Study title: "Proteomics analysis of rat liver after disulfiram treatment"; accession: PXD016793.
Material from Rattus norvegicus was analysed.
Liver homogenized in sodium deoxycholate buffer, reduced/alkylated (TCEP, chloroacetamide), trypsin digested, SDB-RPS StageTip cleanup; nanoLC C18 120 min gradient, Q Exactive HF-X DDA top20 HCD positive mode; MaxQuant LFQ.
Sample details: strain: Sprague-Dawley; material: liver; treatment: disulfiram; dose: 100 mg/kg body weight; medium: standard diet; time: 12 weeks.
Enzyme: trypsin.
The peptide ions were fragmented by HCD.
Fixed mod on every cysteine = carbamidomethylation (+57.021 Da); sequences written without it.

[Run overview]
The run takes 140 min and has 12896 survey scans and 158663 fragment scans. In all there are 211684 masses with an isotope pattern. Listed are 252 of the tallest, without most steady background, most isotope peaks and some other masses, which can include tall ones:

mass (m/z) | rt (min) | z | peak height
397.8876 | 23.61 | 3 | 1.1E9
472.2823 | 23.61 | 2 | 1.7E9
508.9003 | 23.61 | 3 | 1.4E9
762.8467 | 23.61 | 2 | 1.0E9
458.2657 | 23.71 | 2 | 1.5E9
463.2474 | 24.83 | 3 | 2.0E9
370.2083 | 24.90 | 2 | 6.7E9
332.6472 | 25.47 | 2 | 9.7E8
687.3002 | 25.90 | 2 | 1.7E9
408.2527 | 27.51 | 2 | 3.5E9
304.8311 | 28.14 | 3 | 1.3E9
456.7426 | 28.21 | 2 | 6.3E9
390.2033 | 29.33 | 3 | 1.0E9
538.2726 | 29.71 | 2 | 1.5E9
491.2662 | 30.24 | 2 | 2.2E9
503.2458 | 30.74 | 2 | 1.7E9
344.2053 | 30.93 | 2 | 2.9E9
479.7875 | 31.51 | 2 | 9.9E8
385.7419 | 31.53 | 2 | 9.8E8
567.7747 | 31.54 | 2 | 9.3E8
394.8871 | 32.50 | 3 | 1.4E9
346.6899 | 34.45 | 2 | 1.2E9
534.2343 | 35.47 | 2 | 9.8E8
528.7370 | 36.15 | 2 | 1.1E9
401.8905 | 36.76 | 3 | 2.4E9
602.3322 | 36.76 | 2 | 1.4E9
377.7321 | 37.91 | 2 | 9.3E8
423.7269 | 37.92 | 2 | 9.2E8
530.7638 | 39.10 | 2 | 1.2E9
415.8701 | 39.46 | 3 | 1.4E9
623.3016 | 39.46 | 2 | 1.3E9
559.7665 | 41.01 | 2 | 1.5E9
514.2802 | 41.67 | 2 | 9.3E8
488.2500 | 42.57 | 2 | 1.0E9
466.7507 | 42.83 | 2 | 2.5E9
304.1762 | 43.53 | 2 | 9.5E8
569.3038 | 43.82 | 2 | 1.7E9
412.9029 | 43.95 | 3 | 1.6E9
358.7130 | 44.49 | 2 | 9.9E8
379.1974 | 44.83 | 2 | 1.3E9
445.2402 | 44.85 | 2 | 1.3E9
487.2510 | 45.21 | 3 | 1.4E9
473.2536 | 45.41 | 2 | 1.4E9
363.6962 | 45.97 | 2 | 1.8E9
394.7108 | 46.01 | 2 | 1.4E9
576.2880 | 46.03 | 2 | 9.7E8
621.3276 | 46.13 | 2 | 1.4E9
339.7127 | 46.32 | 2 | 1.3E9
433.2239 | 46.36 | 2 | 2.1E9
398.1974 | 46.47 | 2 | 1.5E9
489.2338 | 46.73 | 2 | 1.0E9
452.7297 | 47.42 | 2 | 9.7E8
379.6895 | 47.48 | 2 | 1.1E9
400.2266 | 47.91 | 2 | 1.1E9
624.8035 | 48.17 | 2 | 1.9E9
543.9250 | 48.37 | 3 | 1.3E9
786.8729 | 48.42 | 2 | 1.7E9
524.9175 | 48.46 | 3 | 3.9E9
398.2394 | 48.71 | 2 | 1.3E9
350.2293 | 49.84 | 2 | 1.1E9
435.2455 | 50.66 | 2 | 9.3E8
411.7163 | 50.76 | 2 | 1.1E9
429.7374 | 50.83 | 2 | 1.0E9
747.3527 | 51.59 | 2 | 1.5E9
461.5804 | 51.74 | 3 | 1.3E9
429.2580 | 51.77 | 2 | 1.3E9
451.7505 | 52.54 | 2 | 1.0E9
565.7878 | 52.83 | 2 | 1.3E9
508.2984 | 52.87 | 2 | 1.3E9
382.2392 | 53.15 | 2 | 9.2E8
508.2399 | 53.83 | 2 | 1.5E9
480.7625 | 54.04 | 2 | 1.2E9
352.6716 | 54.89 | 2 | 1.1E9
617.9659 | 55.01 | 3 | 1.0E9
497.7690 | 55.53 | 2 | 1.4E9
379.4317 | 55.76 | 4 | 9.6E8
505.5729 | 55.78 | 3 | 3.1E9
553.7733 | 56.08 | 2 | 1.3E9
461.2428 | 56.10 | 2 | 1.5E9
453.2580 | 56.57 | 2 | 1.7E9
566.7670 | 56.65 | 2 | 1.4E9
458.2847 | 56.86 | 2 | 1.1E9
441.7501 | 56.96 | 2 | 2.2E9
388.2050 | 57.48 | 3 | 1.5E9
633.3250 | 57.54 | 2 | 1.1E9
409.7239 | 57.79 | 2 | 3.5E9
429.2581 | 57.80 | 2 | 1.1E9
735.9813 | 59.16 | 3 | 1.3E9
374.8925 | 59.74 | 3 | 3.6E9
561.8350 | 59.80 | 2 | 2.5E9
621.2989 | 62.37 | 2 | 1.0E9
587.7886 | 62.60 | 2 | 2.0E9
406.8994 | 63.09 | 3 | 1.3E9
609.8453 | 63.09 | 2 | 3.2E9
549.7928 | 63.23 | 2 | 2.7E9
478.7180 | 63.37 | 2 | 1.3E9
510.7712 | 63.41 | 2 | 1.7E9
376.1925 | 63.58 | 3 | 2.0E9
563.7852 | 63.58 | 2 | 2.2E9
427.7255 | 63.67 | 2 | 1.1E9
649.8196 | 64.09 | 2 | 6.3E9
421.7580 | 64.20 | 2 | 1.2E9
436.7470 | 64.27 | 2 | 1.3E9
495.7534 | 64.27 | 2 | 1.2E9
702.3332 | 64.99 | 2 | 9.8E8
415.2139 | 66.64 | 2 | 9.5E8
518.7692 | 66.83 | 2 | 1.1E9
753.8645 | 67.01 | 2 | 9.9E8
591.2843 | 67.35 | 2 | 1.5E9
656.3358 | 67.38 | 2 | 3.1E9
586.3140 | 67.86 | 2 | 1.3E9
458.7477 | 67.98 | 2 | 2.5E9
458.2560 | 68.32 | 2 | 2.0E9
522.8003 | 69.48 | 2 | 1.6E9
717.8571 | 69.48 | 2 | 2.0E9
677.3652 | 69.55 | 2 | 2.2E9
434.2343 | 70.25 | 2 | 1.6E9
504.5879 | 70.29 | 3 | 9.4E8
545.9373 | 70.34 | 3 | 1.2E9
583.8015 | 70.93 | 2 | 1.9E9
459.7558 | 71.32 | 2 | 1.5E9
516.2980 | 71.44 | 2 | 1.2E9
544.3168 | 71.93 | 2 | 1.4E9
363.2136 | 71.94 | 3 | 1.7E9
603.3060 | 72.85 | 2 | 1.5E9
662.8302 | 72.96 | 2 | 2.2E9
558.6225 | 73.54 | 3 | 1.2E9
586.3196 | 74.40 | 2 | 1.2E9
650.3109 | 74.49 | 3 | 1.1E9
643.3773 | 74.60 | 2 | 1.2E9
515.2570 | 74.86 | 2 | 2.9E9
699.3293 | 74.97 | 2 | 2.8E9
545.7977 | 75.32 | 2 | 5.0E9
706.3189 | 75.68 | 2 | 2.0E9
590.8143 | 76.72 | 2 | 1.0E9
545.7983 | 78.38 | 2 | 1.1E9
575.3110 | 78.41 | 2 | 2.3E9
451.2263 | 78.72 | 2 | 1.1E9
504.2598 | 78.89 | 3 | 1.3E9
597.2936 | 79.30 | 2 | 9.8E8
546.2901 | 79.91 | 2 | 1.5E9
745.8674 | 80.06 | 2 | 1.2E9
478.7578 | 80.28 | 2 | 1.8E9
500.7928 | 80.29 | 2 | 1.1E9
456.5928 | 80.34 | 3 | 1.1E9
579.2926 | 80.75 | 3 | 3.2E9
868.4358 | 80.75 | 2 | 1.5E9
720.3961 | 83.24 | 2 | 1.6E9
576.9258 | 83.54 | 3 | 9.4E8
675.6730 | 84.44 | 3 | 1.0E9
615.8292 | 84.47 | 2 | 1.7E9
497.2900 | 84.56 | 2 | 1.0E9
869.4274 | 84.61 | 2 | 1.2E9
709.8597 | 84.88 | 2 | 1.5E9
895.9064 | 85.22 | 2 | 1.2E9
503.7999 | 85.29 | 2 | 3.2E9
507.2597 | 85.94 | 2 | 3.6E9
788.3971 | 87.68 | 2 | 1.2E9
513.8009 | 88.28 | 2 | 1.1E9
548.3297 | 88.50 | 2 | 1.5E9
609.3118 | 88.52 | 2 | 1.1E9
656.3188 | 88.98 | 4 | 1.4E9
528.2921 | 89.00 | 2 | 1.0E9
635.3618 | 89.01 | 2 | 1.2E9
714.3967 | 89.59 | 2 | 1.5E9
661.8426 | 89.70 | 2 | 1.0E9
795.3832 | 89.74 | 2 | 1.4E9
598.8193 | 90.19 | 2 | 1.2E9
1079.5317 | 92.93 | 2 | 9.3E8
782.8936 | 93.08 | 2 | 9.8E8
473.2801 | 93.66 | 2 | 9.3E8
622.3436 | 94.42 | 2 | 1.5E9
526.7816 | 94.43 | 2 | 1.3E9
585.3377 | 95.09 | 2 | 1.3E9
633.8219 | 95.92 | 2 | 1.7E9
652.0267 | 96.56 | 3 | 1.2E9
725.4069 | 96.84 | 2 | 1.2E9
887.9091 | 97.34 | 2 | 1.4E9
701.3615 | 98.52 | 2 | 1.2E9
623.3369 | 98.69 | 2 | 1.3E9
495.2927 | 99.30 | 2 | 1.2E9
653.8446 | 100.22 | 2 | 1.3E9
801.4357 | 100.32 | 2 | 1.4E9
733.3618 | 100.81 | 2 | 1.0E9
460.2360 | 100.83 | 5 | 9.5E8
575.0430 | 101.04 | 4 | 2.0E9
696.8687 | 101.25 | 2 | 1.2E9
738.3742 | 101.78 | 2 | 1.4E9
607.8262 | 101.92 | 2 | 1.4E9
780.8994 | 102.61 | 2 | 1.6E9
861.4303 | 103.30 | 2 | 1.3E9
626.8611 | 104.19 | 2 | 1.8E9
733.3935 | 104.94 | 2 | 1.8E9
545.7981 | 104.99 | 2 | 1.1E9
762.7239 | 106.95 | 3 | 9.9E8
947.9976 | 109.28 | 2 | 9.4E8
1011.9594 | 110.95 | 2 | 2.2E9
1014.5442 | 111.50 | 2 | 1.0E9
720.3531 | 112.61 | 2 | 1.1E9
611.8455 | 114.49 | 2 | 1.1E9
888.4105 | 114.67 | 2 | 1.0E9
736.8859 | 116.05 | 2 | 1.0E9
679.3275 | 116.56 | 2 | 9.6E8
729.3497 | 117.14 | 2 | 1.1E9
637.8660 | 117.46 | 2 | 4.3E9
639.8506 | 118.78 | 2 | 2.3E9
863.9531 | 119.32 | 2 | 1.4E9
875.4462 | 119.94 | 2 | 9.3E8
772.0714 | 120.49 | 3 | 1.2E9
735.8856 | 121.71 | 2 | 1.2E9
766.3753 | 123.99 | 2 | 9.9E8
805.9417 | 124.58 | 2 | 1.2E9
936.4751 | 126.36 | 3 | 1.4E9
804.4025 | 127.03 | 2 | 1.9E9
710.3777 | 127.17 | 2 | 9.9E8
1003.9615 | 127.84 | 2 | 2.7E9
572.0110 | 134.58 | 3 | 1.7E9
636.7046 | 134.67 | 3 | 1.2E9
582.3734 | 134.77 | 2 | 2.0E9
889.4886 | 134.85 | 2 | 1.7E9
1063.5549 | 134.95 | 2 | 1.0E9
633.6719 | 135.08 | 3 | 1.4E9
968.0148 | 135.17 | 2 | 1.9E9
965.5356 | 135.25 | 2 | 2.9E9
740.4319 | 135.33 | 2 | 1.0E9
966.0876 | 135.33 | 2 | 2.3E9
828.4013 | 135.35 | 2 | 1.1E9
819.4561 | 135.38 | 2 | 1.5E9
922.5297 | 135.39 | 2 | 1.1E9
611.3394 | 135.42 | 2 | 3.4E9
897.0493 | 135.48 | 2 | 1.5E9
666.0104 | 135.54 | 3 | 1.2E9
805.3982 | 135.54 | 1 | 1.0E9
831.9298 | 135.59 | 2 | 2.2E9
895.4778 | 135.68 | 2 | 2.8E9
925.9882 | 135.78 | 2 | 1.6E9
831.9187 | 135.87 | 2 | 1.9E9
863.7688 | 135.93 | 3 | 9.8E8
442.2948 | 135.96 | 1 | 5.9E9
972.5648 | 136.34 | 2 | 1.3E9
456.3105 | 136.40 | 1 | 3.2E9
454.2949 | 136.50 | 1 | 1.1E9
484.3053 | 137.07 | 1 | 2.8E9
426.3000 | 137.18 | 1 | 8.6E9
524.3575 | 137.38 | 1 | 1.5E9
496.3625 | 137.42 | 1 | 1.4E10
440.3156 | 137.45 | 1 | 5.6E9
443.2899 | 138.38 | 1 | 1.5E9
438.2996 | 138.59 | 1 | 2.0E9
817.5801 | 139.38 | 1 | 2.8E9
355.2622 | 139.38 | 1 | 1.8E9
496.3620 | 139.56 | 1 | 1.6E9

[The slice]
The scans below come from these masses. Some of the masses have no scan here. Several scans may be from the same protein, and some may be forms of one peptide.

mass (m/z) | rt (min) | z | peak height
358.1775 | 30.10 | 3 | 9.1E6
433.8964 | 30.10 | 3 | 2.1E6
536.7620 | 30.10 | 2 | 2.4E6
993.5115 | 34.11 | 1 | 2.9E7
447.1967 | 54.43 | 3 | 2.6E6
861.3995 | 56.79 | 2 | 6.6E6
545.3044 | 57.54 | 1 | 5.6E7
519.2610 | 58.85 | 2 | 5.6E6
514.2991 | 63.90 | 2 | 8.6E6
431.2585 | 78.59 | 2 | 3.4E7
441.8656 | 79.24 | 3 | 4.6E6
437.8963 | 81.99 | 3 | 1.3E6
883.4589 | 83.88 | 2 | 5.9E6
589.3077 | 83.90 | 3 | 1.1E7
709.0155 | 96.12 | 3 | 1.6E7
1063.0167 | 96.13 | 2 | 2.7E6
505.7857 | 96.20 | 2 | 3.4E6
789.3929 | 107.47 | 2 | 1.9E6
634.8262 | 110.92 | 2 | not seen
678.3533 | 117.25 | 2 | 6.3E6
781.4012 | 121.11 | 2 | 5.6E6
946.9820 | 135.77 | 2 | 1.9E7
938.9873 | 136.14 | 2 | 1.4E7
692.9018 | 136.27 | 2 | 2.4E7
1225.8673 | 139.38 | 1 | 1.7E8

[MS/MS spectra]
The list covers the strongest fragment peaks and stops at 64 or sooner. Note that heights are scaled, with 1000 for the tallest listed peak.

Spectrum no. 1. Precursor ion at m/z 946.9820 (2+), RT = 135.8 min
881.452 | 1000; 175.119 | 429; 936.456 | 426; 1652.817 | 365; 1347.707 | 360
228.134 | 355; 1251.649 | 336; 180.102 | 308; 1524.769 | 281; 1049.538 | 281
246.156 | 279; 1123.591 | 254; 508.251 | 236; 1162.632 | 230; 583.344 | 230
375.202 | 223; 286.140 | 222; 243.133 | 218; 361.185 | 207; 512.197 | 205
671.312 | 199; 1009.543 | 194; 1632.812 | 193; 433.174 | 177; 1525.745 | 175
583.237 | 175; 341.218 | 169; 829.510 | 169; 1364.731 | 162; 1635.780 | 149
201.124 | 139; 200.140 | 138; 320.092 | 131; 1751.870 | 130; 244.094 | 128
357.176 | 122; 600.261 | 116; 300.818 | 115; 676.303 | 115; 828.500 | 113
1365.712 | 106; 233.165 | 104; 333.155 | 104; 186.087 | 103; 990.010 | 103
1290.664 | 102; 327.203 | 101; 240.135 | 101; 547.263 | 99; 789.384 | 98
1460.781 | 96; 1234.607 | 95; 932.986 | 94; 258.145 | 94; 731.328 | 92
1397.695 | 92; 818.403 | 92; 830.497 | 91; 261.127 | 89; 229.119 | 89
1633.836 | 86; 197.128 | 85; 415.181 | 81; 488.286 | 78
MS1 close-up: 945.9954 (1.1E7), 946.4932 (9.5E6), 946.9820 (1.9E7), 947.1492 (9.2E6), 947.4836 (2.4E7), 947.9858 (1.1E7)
Peptide call: LM(ox)GDLGQLIFLEWDAR
Est. probability: 99%
Other contenders: none
Source protein: NADH dehydrogenase [ubiquinone] 1 alpha subcomplex subunit 9, mitochondrial (Ndufa9, Q5BK63)
Annotation: 175.12 y1, 197.13 b2-CH4SO, 246.16 y2, 261.13 b2, 286.14 internal GDL, 320.09 internal M(ox)GD, 361.19 y3, 433.17 b4, 547.26 y4, 676.30 y5, 731.33 b7, 789.38 y6, 881.45 y15-H2O++, 936.46 y7, 1049.54 y8, 1162.63 y9, 1290.66 y10, 1347.71 y11, 1460.78 y12, 1632.81 y14

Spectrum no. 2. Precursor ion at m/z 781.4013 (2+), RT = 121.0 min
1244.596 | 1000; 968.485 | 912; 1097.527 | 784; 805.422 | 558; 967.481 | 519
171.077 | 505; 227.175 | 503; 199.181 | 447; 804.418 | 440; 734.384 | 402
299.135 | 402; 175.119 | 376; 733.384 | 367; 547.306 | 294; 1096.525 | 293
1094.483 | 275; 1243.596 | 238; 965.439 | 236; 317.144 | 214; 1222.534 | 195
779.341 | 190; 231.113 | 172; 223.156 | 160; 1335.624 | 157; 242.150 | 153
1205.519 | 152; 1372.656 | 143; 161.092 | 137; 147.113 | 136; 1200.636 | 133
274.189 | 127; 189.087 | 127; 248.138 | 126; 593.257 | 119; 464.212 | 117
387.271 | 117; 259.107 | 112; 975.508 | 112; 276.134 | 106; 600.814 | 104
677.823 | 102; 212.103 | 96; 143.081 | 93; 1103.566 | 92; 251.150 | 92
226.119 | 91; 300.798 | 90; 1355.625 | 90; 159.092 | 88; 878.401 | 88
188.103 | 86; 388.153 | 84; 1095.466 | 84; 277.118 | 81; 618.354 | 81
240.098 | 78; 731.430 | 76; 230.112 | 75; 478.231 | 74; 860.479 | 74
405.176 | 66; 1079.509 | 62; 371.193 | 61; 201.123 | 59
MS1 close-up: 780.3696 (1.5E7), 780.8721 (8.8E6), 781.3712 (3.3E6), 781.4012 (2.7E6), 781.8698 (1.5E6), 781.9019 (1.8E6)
Peptide call: LLIQESVWDEAMK
Est. probability: 99%
Other contenders: none
Source protein: Aldehyde dehydrogenase family 16 member A1 (Aldh16a1, Q3T1L0)
Annotation: 147.11 y1, 159.09 immonium W, 199.18 a2, 227.18 b2, 478.23 y4, 593.26 y5, 779.34 y6, 878.40 y7, 965.44 y8, 1094.48 y9, 1205.52 y10-NH3, 1222.53 y10, 1335.62 y11
Probable second peptide in the scan: STQFEYAWCLVR, charge 2, m/z 780.37; its peaks: 175.12 y1, 189.09 b2, 274.19 y2, 317.14 b3, 387.27 y3, 464.21 b4, 547.31 y4, 733.38 y5, 804.42 y6, 967.48 y7, 1096.53 y8, 1243.60 y9

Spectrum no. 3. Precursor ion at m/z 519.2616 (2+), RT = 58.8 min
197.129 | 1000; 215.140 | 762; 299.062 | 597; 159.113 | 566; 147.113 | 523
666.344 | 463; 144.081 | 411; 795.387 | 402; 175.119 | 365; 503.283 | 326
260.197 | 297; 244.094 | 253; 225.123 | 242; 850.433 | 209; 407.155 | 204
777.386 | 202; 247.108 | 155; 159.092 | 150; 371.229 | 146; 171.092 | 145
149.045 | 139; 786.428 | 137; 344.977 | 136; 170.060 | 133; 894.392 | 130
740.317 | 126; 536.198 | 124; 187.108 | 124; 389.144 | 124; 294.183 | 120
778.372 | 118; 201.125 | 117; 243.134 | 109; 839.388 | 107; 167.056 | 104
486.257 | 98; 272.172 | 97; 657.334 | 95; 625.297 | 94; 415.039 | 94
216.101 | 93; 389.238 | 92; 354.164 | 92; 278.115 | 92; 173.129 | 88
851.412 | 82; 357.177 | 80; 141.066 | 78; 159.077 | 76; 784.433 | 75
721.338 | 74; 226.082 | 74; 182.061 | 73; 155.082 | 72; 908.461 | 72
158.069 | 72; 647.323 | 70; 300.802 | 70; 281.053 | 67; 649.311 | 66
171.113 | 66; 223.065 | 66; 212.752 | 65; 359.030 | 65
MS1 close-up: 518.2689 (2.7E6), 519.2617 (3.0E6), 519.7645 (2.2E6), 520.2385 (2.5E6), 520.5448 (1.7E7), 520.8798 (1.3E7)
Peptide call: ELEYNEIK
Est. probability: 99%
Other contenders: none
Source protein: DDB1- and CUL4-associated factor 11 (Dcaf11, Q5M9G8)
Annotation: 147.11 y1, 215.14 a2, 225.12 b2-H2O, 243.13 b2, 260.20 y2, 354.16 b3-H2O, 357.18 internal NEI, 371.23 y3-H2O, 389.14 internal EYN-H2O, 389.24 y3, 407.16 internal EYN, 486.26 y4-NH3, 503.28 y4, 536.20 internal EYNE, 666.34 y5, 777.39 y6-H2O, 795.39 y6

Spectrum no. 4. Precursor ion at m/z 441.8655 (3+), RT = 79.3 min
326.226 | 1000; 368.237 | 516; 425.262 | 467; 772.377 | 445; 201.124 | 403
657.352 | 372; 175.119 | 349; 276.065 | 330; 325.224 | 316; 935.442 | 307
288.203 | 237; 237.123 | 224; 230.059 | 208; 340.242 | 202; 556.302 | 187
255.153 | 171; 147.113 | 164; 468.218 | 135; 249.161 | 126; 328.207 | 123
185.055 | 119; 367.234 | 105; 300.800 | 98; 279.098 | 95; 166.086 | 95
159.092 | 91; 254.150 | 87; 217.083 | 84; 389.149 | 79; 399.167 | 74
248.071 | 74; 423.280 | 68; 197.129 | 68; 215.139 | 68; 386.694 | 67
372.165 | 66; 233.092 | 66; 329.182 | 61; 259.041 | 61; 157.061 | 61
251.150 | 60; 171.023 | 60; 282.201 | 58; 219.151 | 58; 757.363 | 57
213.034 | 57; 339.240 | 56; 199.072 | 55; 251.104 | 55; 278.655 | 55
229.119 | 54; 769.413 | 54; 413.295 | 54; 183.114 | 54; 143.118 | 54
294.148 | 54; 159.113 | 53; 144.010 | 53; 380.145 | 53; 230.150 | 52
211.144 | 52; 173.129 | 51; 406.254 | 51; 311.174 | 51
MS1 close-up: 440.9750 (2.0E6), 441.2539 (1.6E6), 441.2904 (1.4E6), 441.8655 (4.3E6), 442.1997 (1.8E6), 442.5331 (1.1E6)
Peptide call: CDIYDTMHLR
Est. probability: 99%
Other contenders: none
Source protein: NADH dehydrogenase [ubiquinone] 1 alpha subcomplex subunit 9, mitochondrial (Ndufa9, Q5BK63)
Annotation: 175.12 y1, 248.07 a2, 276.07 b2, 278.66 y4++, 288.20 y2, 329.18 y5++, 380.15 internal YDT, 386.69 y6++, 389.15 b3, 425.26 y3, 556.30 y4, 657.35 y5, 772.38 y6, 935.44 y7

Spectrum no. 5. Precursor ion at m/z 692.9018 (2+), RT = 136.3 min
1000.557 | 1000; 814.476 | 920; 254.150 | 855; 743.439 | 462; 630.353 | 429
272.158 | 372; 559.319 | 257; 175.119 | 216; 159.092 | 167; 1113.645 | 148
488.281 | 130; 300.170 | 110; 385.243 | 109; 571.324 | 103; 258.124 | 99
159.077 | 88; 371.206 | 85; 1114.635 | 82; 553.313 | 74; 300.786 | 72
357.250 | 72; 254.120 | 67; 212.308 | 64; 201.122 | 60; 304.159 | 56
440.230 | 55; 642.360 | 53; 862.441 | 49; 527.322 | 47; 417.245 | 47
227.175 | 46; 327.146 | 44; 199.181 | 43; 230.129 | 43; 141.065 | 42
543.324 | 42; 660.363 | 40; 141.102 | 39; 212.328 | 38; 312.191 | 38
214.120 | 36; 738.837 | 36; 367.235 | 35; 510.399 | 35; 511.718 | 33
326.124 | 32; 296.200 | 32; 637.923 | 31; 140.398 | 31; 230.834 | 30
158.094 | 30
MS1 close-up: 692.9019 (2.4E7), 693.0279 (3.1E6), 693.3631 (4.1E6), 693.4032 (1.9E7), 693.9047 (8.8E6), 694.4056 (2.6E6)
Peptide call: ASLLWALAAALER
Est. probability: 99%
Other contenders: none
Source protein: Aldehyde dehydrogenase family 16 member A1 (Aldh16a1, Q3T1L0)
Annotation: 141.07 b2-H2O, 158.09 y1-NH3, 159.08 b2, 159.09 immonium W, 175.12 y1, 199.18 internal LL-CO, 201.12 internal SL, 214.12 internal AAA, 227.18 internal LL, 230.13 internal WA-CO, 254.15 b3-H2O, 258.12 internal WA, 272.16 b3, 300.17 internal LW, 304.16 y2, 357.25 a4, 367.24 b4-H2O, 371.21 internal LWA, 385.24 b4, 417.25 y3, 488.28 y4, 543.32 a5, 553.31 b5-H2O, 559.32 y5, 571.32 b5, 630.35 y6, 642.36 b6, 743.44 y7, 814.48 y8, 1000.56 y9, 1113.65 y10

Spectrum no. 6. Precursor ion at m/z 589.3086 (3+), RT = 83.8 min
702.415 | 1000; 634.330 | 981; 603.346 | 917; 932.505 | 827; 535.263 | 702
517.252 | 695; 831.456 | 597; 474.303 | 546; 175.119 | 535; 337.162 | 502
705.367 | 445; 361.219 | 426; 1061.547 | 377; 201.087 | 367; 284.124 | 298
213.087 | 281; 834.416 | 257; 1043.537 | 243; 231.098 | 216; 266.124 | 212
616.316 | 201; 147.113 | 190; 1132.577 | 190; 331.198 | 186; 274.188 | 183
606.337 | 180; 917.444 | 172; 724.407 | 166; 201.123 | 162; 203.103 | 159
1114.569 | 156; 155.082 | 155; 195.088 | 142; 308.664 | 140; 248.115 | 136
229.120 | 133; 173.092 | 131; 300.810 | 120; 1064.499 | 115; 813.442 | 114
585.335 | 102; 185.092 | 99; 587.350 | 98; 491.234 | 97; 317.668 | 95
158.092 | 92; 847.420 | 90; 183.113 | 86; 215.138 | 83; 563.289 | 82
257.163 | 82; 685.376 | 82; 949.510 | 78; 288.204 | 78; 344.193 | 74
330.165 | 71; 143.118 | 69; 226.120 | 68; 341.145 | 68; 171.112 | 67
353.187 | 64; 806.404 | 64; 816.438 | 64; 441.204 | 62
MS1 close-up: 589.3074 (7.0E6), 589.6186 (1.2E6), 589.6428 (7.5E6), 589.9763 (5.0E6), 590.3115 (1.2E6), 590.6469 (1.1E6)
Peptide call: HGAAPTVAETEVELSVR
Est. probability: 99%
Other contenders: none
Source protein: Aldehyde dehydrogenase family 16 member A1 (Aldh16a1, Q3T1L0)
Annotation: 143.12 internal VA-CO, 158.09 y1-NH3, 171.11 internal VA, 173.09 internal AE-CO, 175.12 y1, 183.11 internal TV-H2O, 195.09 b2, 201.09 internal AE, 201.12 internal TV, 203.10 internal ET-CO, 213.09 internal ET-H2O, 229.12 internal EV, 231.10 internal ET, 248.12 b3-H2O, 257.16 y2-NH3, 266.12 b3, 274.19 y2, 308.66 b7-H2O++, 317.67 b7++, 330.17 internal TEV, 337.16 b4, 344.19 y3-NH3, 353.19 b8++, 361.22 y3, 474.30 y4, 517.25 b6-H2O, 535.26 b6, 585.34 y5-H2O, 603.35 y5, 606.34 a7, 616.32 b7-H2O, 634.33 b7, 702.42 y6, 705.37 b8, 813.44 y7-H2O, 831.46 y7, 834.42 b9, 917.44 b10-H2O, 932.51 y8, 1043.54 y9-H2O, 1061.55 y9, 1064.50 b11, 1114.57 y10-H2O, 1132.58 y10

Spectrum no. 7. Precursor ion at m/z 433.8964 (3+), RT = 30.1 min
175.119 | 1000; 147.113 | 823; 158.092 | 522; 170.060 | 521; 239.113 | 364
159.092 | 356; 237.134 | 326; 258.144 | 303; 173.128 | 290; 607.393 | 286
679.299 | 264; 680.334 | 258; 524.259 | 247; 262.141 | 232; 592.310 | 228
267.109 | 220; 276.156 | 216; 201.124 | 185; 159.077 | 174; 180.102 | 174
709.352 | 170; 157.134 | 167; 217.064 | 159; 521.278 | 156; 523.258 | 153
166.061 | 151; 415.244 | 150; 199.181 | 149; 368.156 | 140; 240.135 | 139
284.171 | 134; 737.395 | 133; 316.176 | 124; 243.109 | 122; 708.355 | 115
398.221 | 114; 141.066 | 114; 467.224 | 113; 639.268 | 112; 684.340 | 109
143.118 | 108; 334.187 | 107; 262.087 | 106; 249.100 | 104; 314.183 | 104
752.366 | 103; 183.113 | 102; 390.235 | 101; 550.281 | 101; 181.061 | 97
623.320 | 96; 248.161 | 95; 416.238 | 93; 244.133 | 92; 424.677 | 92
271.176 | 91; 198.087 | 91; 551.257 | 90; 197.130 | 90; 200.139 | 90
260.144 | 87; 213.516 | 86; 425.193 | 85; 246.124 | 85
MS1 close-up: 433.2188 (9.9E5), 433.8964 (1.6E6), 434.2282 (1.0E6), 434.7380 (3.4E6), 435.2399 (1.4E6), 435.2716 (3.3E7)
Peptide call: VTHELQAMKDK
Est. probability: 99%
Other contenders: none
Source protein: 26S proteasome regulatory subunit 6A (Psmc3, Q63569)
Annotation: 147.11 y1, 173.13 a2, 183.11 b2-H2O, 201.12 b2, 244.13 y2-H2O, 262.14 y2, 368.16 internal THE, 390.24 y3, 467.22 b4, 521.28 y4, 550.28 y9++, 592.31 y5, 708.36 b6

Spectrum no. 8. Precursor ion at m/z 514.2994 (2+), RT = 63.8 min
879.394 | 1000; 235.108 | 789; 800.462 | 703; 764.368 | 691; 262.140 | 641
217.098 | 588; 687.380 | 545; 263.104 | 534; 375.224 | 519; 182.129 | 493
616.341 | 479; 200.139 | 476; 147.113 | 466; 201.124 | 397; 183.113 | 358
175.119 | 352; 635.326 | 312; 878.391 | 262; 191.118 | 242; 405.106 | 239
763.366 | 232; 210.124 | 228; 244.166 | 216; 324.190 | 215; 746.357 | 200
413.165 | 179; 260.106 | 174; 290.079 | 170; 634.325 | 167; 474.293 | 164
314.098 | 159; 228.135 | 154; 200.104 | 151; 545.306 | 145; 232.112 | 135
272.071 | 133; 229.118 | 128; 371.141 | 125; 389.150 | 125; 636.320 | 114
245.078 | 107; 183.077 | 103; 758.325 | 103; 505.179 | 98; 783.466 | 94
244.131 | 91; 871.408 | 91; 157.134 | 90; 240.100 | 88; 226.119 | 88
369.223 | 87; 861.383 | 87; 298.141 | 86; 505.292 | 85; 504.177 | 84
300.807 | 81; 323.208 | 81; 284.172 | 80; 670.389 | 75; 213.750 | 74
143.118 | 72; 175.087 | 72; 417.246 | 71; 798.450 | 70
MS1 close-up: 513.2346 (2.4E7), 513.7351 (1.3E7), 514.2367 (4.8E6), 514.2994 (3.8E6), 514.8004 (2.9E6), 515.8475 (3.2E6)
Peptide call: QVLAAQLER
Est. probability: 99%
Other contenders: none
Source protein: Aldehyde dehydrogenase family 16 member A1 (Aldh16a1, Q3T1L0)
Annotation: 175.12 y1, 200.14 a2, 210.12 b2-H2O, 228.14 b2, 323.21 b3-H2O, 324.19 b3-NH3, 417.25 y3, 505.29 parent-H2O++, 545.31 y4, 616.34 y5, 687.38 y6, 800.46 y7
Probable second peptide in the scan: FDECVLDK, charge 2, m/z 513.23; its peaks: 147.11 y1, 262.14 y2, 263.10 b2, 375.22 y3, 474.29 y4, 634.33 y5, 763.37 y6, 878.39 y7

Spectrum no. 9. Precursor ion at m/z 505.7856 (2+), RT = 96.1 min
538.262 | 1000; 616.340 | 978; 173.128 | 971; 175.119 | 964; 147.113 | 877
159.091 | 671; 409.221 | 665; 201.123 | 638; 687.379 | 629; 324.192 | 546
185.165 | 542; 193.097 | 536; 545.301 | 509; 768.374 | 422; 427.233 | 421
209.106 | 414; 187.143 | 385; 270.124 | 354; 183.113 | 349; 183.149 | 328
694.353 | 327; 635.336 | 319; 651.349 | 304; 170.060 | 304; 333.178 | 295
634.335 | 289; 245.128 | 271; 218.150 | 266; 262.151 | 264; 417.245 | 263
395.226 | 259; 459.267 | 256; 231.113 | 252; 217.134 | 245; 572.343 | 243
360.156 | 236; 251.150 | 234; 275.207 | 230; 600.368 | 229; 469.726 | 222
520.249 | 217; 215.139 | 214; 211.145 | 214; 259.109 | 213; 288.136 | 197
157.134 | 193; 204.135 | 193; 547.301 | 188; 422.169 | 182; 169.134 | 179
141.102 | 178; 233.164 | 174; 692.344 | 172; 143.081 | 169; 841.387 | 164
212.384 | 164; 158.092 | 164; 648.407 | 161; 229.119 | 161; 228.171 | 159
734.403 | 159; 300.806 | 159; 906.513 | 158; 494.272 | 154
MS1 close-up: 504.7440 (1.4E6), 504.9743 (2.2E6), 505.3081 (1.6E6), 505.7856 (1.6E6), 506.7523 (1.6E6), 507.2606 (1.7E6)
Relative to scan 8, this peptide measures about 17.03 Da lighter. The peaks in common include scan 8's y1, y3, y4, y5 and y6.
Peptide call: (pyro)-QVLAAQLER
Est. probability: 99%
Other contenders: none
Source protein: Aldehyde dehydrogenase family 16 member A1 (Aldh16a1, Q3T1L0)
Annotation: 158.09 y1-NH3, 175.12 y1, 183.11 a2, 193.10 b2-H2O, 324.19 b3, 395.23 b4, 417.25 y3, 545.30 y4, 616.34 y5, 687.38 y6

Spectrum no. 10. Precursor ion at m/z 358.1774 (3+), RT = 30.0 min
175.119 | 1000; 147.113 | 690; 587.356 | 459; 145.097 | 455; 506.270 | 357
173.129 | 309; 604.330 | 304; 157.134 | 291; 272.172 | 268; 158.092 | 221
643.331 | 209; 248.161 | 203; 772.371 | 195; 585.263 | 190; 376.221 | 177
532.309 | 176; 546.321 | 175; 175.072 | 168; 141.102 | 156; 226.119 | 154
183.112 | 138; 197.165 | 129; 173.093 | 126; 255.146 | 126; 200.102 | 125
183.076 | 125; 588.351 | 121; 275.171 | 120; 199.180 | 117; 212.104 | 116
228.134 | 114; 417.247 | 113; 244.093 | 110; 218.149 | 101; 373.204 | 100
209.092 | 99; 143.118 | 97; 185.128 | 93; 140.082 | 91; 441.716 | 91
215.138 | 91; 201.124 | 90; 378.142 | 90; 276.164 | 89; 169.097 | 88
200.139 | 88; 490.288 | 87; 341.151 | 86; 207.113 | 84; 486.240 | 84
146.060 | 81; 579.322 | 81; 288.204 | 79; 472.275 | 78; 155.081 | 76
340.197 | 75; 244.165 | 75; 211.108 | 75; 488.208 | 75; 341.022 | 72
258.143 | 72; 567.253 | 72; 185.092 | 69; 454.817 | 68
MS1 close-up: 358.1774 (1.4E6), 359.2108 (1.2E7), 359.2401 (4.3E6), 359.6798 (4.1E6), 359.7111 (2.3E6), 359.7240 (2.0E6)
Peptide call: TAQEHSFPR
Est. probability: 99%
Other contenders: none
Source protein: DDB1- and CUL4-associated factor 11 (Dcaf11, Q5M9G8)
Annotation: 145.10 a2, 155.08 b2-H2O, 158.09 y1-NH3, 173.09 b2, 175.12 y1, 255.15 y2-NH3, 272.17 y2, 441.72 y7-H2O++, 486.24 y8++, 506.27 y4, 567.25 b5, 643.33 y5, 772.37 y6

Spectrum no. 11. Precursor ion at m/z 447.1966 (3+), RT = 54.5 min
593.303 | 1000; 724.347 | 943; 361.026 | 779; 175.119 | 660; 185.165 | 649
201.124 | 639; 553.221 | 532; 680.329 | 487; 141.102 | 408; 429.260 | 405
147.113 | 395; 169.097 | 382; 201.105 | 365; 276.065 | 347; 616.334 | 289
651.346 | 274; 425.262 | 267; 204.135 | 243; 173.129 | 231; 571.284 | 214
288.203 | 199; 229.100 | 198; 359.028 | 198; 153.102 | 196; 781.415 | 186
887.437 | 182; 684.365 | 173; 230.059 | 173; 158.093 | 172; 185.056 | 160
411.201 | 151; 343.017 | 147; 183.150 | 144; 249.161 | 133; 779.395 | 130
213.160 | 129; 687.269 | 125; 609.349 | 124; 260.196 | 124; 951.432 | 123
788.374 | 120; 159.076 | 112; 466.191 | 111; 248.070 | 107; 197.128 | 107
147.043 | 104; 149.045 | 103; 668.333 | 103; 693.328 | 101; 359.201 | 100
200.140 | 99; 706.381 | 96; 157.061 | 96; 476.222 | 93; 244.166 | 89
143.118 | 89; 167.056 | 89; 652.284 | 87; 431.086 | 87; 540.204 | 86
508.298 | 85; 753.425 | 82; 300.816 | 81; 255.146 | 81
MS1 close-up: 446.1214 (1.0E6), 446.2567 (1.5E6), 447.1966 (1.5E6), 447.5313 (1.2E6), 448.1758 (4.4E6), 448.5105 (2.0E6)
Against scan 4, the neutral mass is about 15.99 Da heavier. The peaks in common include that scan's b2, y1, y2 and y3. Moved by the same mass: that scan's y6 to 788.37, y7 to 951.43.
Peptide call: CDIYDTM(ox)HLR
Est. probability: 90%
Other contenders: none
Source protein: NADH dehydrogenase [ubiquinone] 1 alpha subcomplex subunit 9, mitochondrial (Ndufa9, Q5BK63)
Annotation: 158.09 y1-NH3, 175.12 y1, 248.07 a2, 276.07 b2, 288.20 y2, 425.26 y3, 476.22 y7++, 508.30 y4-CH4SO, 609.35 y5-CH4SO, 788.37 y6, 887.44 y7-CH4SO, 951.43 y7

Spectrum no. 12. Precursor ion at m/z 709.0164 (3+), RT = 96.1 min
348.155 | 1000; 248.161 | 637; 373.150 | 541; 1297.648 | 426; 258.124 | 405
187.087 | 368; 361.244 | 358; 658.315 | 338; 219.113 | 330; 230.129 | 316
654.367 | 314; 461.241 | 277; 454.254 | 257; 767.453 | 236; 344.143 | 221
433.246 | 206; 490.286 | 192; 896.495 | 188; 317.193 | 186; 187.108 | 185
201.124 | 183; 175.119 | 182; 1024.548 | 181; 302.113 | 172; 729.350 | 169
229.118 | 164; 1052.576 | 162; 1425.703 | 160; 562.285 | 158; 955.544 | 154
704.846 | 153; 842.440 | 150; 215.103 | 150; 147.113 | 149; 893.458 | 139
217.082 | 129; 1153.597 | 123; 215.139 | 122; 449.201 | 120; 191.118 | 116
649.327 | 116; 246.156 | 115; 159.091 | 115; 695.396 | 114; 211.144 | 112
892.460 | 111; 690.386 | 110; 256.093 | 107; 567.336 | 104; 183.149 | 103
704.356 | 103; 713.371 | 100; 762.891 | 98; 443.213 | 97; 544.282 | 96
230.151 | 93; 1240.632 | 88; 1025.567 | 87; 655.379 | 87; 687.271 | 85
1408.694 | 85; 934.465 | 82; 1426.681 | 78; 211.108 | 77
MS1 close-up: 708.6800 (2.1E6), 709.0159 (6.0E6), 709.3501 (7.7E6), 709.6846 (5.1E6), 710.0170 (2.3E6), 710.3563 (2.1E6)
Peptide call: AWDVEVQGSEQELSLHAAR
Est. probability: 99%
Other contenders: none
Source protein: Aldehyde dehydrogenase family 16 member A1 (Aldh16a1, Q3T1L0)
Annotation: 159.09 immonium W, 175.12 y1, 187.11 internal DV-CO, 201.12 internal LS, 211.11 internal VE-H2O, 215.10 internal DV, 217.08 internal SE, 219.11 y4-NH3++, 229.12 internal VE, 230.13 a2, 246.16 y2, 258.12 b2, 302.11 internal WD, 317.19 y3, 344.14 internal DVE, 373.15 b3, 443.21 internal DVEV, 454.25 y4, 567.34 y5, 649.33 y12++, 654.37 y6, 704.36 y13-H2O++, 704.85 y13-NH3++, 762.89 y14++, 767.45 y7, 896.50 y8, 934.47 y17++, 1024.55 y9, 1153.60 y10, 1240.63 y11, 1297.65 y12, 1408.69 y13-NH3, 1425.70 y13

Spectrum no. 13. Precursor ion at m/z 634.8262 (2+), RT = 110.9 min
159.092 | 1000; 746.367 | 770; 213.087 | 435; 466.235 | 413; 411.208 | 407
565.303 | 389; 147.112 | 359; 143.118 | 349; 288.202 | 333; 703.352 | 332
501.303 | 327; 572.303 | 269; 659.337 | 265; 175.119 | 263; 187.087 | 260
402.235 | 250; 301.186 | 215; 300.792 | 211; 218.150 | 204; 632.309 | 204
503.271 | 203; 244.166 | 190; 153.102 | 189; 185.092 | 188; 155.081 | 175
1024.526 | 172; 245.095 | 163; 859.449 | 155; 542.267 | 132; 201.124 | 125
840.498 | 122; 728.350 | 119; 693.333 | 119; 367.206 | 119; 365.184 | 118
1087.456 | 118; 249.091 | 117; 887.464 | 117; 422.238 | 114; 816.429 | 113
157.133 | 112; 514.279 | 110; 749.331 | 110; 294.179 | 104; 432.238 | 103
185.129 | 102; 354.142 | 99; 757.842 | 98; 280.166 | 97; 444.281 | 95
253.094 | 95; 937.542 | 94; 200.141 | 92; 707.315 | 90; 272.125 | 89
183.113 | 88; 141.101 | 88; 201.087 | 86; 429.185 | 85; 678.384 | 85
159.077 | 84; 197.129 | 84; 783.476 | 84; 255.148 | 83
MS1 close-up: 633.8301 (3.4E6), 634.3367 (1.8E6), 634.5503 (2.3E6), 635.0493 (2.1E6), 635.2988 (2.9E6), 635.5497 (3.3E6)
Peptide call: no reliable match

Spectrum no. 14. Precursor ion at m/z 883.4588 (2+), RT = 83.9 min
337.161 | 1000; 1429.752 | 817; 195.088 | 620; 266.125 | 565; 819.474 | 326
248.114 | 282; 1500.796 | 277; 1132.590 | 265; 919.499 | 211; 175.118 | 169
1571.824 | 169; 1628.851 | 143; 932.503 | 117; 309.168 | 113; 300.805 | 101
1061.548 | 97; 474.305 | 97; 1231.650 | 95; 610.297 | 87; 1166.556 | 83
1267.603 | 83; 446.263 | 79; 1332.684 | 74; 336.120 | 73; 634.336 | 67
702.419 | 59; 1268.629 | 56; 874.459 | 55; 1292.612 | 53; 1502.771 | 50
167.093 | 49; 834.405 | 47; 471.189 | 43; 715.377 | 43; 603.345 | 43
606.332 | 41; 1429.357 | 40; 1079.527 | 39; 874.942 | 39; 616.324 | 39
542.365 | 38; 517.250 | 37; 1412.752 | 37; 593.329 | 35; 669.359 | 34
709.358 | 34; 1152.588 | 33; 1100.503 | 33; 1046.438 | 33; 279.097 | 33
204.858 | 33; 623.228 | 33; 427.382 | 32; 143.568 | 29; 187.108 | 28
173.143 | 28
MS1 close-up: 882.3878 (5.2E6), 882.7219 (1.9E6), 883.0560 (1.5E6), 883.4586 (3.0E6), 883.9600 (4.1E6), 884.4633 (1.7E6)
Same neutral mass as scan 6, at another charge and at about the same time. The peaks in common include scan 6's b9, y1, y4, y5, y6, y8, y9 and y10.
Peptide call: HGAAPTVAETEVELSVR
Est. probability: 99%
Other contenders: none
Source protein: Aldehyde dehydrogenase family 16 member A1 (Aldh16a1, Q3T1L0)
Annotation: 167.09 a2, 175.12 y1, 187.11 internal SV, 195.09 b2, 248.11 b3-H2O, 266.13 b3, 309.17 a4, 337.16 b4, 474.31 y4, 517.25 b6-H2O, 603.35 y5, 606.33 a7, 616.32 y11++, 634.34 b7, 702.42 y6, 715.38 y13++, 834.41 b9, 874.46 parent-H2O++, 874.94 parent-NH3++, 932.50 y8, 1061.55 y9, 1132.59 y10, 1231.65 y11, 1292.61 b13, 1332.68 y12, 1429.75 y13, 1500.80 y14, 1571.82 y15, 1628.85 y16

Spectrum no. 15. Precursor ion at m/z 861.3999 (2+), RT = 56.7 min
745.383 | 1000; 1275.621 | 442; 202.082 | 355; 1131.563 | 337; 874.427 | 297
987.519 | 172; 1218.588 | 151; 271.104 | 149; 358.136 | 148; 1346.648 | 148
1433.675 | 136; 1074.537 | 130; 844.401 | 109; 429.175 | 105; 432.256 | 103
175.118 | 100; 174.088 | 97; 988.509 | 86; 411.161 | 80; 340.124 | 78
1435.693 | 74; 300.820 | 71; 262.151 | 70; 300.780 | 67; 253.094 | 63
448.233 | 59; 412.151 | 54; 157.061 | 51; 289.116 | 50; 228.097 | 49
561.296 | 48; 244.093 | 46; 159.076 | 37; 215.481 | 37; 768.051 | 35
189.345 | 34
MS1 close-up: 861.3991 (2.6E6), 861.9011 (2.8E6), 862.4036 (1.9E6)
Peptide call: NSSSAGSGSLEPSEGLSR
Est. probability: 99%
Other contenders: none
Source protein: DDB1- and CUL4-associated factor 11 (Dcaf11, Q5M9G8)
Annotation: 159.08 internal SA, 174.09 a2, 175.12 y1, 202.08 b2, 262.15 y2, 271.10 b3-H2O, 289.12 b3, 358.14 b4-H2O, 429.18 b5-H2O, 432.26 y4, 561.30 y5, 745.38 y7, 874.43 y8, 987.52 y9, 1074.54 y10, 1131.56 y11, 1218.59 y12, 1275.62 y13, 1346.65 y14, 1433.68 y15

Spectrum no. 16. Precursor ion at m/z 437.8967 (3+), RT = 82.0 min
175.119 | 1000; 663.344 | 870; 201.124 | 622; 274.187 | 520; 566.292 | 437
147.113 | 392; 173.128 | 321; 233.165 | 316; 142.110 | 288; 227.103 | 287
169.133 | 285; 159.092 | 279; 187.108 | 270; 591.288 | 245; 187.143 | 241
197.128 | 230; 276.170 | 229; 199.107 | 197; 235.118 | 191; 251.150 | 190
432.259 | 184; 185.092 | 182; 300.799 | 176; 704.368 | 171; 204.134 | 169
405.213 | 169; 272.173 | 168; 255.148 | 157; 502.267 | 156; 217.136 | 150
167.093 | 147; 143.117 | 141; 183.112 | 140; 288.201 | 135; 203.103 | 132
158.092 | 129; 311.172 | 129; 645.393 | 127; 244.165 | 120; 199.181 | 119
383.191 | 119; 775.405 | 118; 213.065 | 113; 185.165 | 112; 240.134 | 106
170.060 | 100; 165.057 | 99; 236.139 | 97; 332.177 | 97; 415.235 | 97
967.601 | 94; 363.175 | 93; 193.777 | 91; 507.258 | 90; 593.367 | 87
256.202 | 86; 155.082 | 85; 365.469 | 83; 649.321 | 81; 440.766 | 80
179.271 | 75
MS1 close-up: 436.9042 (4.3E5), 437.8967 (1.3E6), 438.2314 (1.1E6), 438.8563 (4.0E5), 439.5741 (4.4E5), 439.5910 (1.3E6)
Peptide call: FKEPFPEYVR
Est. probability: 99%
Other contenders: none
Source protein: RNA-binding protein NOB1 (Nob1, Q6VEU1)
Annotation: 158.09 y1-NH3, 175.12 y1, 274.19 y2, 276.17 b2, 332.18 y5++, 405.21 b3, 502.27 b4, 566.29 y4, 663.34 y5

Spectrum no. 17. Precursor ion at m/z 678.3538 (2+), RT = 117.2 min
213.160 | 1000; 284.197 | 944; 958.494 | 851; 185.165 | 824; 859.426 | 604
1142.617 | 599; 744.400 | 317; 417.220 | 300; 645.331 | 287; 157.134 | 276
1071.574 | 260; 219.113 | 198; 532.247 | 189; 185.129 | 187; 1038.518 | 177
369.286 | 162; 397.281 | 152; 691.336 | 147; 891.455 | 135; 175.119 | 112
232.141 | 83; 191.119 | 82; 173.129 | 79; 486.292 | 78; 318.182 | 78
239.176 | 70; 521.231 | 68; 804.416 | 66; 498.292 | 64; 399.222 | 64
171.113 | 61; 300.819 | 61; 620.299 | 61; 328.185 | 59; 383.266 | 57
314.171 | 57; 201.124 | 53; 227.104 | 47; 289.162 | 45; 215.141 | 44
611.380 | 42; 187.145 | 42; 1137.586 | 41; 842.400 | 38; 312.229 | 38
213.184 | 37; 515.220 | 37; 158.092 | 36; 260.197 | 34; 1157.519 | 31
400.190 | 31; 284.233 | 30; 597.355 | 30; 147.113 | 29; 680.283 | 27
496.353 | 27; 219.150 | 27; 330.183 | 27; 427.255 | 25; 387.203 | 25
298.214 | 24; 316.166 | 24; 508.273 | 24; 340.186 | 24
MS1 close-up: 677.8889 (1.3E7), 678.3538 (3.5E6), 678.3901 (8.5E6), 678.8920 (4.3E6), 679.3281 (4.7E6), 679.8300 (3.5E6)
Peptide call: FAVFSIAVSSDGR
Est. probability: 90%
Other contenders: none
Source protein: DDB1- and CUL4-associated factor 11 (Dcaf11, Q5M9G8)
Annotation: 158.09 y1-NH3, 175.12 y1, 191.12 a2, 219.11 b2, 232.14 y2, 318.18 b3, 521.23 y5, 620.30 y6, 691.34 y7, 804.42 y8, 891.46 y9, 1038.52 y10, 1137.59 y11
Probable second peptide in the scan: LVAIVDVIDQNR, charge 2, m/z 677.89; its peaks: 213.16 b2, 284.20 b3, 289.16 y2, 397.28 b4, 417.22 y3, 496.35 b5, 532.25 y4, 611.38 b6, 645.33 y5, 744.40 y6, 859.43 y7, 958.49 y8, 1071.57 y9, 1142.62 y10

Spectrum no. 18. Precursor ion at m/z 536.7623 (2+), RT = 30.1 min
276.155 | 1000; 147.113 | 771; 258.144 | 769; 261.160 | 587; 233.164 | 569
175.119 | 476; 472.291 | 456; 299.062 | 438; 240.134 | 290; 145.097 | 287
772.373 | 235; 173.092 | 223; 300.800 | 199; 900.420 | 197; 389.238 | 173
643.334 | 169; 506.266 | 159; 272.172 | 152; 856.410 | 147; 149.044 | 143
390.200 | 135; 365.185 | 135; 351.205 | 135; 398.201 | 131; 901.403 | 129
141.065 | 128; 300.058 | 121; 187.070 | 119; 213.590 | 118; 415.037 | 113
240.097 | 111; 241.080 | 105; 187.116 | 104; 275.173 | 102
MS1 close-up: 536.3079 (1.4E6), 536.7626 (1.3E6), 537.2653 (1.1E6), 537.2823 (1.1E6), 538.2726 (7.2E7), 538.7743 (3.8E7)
Same neutral mass as scan 10, at another charge and at about the same time. Shared peaks include scan 10's b2, y1, y2, y4, y5 and y6.
Peptide call: TAQEHSFPR
Est. probability: 99%
Other contenders: none
Source protein: DDB1- and CUL4-associated factor 11 (Dcaf11, Q5M9G8)
Annotation: 145.10 a2, 173.09 b2, 175.12 y1, 272.17 y2, 506.27 y4, 643.33 y5, 772.37 y6, 900.42 y7

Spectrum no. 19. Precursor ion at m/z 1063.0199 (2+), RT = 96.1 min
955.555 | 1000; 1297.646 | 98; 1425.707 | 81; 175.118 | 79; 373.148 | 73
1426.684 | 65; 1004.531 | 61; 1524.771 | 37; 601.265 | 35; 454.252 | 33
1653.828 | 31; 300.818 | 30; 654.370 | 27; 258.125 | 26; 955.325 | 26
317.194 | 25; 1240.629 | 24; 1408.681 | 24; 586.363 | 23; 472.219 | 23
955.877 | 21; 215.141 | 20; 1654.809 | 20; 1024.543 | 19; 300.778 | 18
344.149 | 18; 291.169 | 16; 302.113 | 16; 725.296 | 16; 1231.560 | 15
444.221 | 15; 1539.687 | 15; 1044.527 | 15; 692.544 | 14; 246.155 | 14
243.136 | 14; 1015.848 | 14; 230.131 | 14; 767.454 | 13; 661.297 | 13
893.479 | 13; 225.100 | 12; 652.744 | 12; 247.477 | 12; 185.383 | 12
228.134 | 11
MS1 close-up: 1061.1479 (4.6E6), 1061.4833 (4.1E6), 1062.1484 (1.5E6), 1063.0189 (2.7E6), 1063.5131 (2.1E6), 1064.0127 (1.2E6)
Same neutral mass as scan 12, in a different charge state and at about the same time. Shared peaks include scan 12's y3, y4, y6, y7, y9, y11, y12 and y13.
Peptide call: AWDVEVQGSEQELSLHAAR
Est. probability: 99%
Other contenders: none
Source protein: Aldehyde dehydrogenase family 16 member A1 (Aldh16a1, Q3T1L0)
Annotation: 175.12 y1, 230.13 a2, 246.16 y2, 258.13 b2, 317.19 y3, 373.15 b3, 444.22 a4, 454.25 y4, 472.22 b4, 601.27 b5, 654.37 y6, 767.45 y7, 1024.54 y9, 1240.63 y11, 1297.65 y12, 1408.68 y13-NH3, 1425.71 y13, 1524.77 y14, 1653.83 y15

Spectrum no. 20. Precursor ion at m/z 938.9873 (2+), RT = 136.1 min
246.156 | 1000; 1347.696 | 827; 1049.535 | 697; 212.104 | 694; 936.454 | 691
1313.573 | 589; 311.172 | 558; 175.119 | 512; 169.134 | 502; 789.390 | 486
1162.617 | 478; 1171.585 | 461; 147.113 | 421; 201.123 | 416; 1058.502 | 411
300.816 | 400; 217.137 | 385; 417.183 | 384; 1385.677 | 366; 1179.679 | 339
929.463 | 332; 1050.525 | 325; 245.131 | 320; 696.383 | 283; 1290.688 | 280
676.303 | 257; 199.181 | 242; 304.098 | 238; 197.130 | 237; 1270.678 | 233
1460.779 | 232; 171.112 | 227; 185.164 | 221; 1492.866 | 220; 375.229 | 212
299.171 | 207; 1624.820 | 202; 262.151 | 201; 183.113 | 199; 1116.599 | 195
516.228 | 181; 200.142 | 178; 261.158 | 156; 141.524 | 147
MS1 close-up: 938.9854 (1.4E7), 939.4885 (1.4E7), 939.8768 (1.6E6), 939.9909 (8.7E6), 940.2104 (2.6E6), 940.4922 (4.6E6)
Against scan 1, the neutral mass is about 15.99 Da lighter. The peaks in common include that scan's y5, y6, y7, y8, y9, y10, y11 and y12. Moved by the same mass: scan 1's b2 to 245.13, b4 to 417.18.
Peptide call: LMGDLGQLIFLEWDAR
Est. probability: 99%
Other contenders: none
Source protein: NADH dehydrogenase [ubiquinone] 1 alpha subcomplex subunit 9, mitochondrial (Ndufa9, Q5BK63)
Annotation: 171.11 internal LG, 175.12 y1, 217.14 a2, 245.13 b2, 246.16 y2, 261.16 internal IF, 299.17 internal LGQ, 304.10 internal MGD, 417.18 b4, 676.30 y5, 789.39 y6, 936.45 y7, 1049.54 y8, 1162.62 y9, 1290.69 y10, 1347.70 y11, 1460.78 y12

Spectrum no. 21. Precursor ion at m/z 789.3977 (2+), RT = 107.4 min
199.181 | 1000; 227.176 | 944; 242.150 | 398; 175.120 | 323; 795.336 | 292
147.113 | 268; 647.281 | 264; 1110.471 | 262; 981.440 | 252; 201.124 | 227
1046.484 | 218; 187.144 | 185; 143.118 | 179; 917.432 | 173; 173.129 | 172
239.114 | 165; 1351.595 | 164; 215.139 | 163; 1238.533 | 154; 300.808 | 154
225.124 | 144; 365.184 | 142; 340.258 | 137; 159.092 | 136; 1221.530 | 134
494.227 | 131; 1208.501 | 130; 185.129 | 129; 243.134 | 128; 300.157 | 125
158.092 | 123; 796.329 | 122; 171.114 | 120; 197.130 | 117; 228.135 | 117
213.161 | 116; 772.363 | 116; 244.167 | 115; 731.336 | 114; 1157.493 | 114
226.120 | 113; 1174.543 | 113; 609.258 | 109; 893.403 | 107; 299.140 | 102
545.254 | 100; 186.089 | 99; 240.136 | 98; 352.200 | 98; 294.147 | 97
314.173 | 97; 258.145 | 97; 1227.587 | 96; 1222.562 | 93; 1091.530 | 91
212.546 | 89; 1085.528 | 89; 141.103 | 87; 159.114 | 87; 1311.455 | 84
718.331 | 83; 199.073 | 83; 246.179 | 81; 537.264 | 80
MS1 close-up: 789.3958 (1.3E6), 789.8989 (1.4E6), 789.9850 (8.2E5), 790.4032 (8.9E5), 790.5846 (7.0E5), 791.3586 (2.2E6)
Compared with scan 2, the neutral mass is about 15.99 Da heavier. Recurring here: scan 2's b2 and y1. Moved by the same mass: scan 2's y4 to 494.23, y5 to 609.26, y6 to 795.34, y8 to 981.44, y9 to 1110.47.
Peptide call: LLIQESVWDEAM(ox)K
Est. probability: 99%
Other contenders: none
Source protein: Aldehyde dehydrogenase family 16 member A1 (Aldh16a1, Q3T1L0)
Annotation: 147.11 y1, 159.09 immonium W, 199.18 a2, 227.18 b2, 294.15 y2, 340.26 b3, 365.18 y3, 494.23 y4, 545.25 y5-CH4SO, 609.26 y5, 731.34 y6-CH4SO, 795.34 y6, 917.43 y8-CH4SO, 981.44 y8, 1110.47 y9, 1174.54 y10-CH4SO, 1221.53 y10-NH3, 1238.53 y10, 1351.60 y11

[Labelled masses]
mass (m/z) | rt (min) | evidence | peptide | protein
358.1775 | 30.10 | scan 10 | TAQEHSFPR | Dcaf11
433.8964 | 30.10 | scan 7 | VTHELQAMKDK | Psmc3
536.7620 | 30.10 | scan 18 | TAQEHSFPR | Dcaf11
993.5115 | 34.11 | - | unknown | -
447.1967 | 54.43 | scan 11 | CDIYDTM(ox)HLR | Ndufa9
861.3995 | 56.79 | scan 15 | NSSSAGSGSLEPSEGLSR | Dcaf11
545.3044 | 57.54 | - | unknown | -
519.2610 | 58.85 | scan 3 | ELEYNEIK | Dcaf11
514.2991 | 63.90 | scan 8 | QVLAAQLER | Aldh16a1
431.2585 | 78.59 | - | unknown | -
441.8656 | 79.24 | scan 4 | CDIYDTMHLR | Ndufa9
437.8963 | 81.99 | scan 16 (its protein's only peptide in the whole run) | FKEPFPEYVR | Nob1 (rests on one peptide)
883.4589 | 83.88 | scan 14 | HGAAPTVAETEVELSVR | Aldh16a1
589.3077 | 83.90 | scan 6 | HGAAPTVAETEVELSVR | Aldh16a1
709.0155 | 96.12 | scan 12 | AWDVEVQGSEQELSLHAAR | Aldh16a1
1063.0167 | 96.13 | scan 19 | AWDVEVQGSEQELSLHAAR | Aldh16a1
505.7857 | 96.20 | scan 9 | (pyro)-QVLAAQLER | Aldh16a1
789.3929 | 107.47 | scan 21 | LLIQESVWDEAM(ox)K | Aldh16a1
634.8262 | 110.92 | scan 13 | unknown | -
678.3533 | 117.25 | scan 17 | FAVFSIAVSSDGR | Dcaf11
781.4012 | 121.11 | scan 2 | LLIQESVWDEAMK | Aldh16a1
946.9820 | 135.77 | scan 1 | LM(ox)GDLGQLIFLEWDAR | Ndufa9
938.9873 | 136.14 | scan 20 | LMGDLGQLIFLEWDAR | Ndufa9
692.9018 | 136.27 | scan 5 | ASLLWALAAALER | Aldh16a1
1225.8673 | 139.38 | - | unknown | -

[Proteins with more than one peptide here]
- Scans 1, 4, 11 and 20: 2 peptides of NADH dehydrogenase [ubiquinone] 1 alpha subcomplex subunit 9, mitochondrial (Ndufa9, Q5BK63). These scans cover residues 86-111 of its 377 residues.
- Scans 2, 5, 6, 8, 9, 12, 14, 19 and 21: 5 peptides of Aldehyde dehydrogenase family 16 member A1 (Aldh16a1, Q3T1L0). These scans cover residues 309-321, 589-601, 604-629 and 774-792 of its 802 residues.
- Scans 3, 10, 15, 17 and 18: 4 peptides of DDB1- and CUL4-associated factor 11 (Dcaf11, Q5M9G8). These scans cover residues 5-22, 103-110, 125-133 and 266-278 of its 549 residues.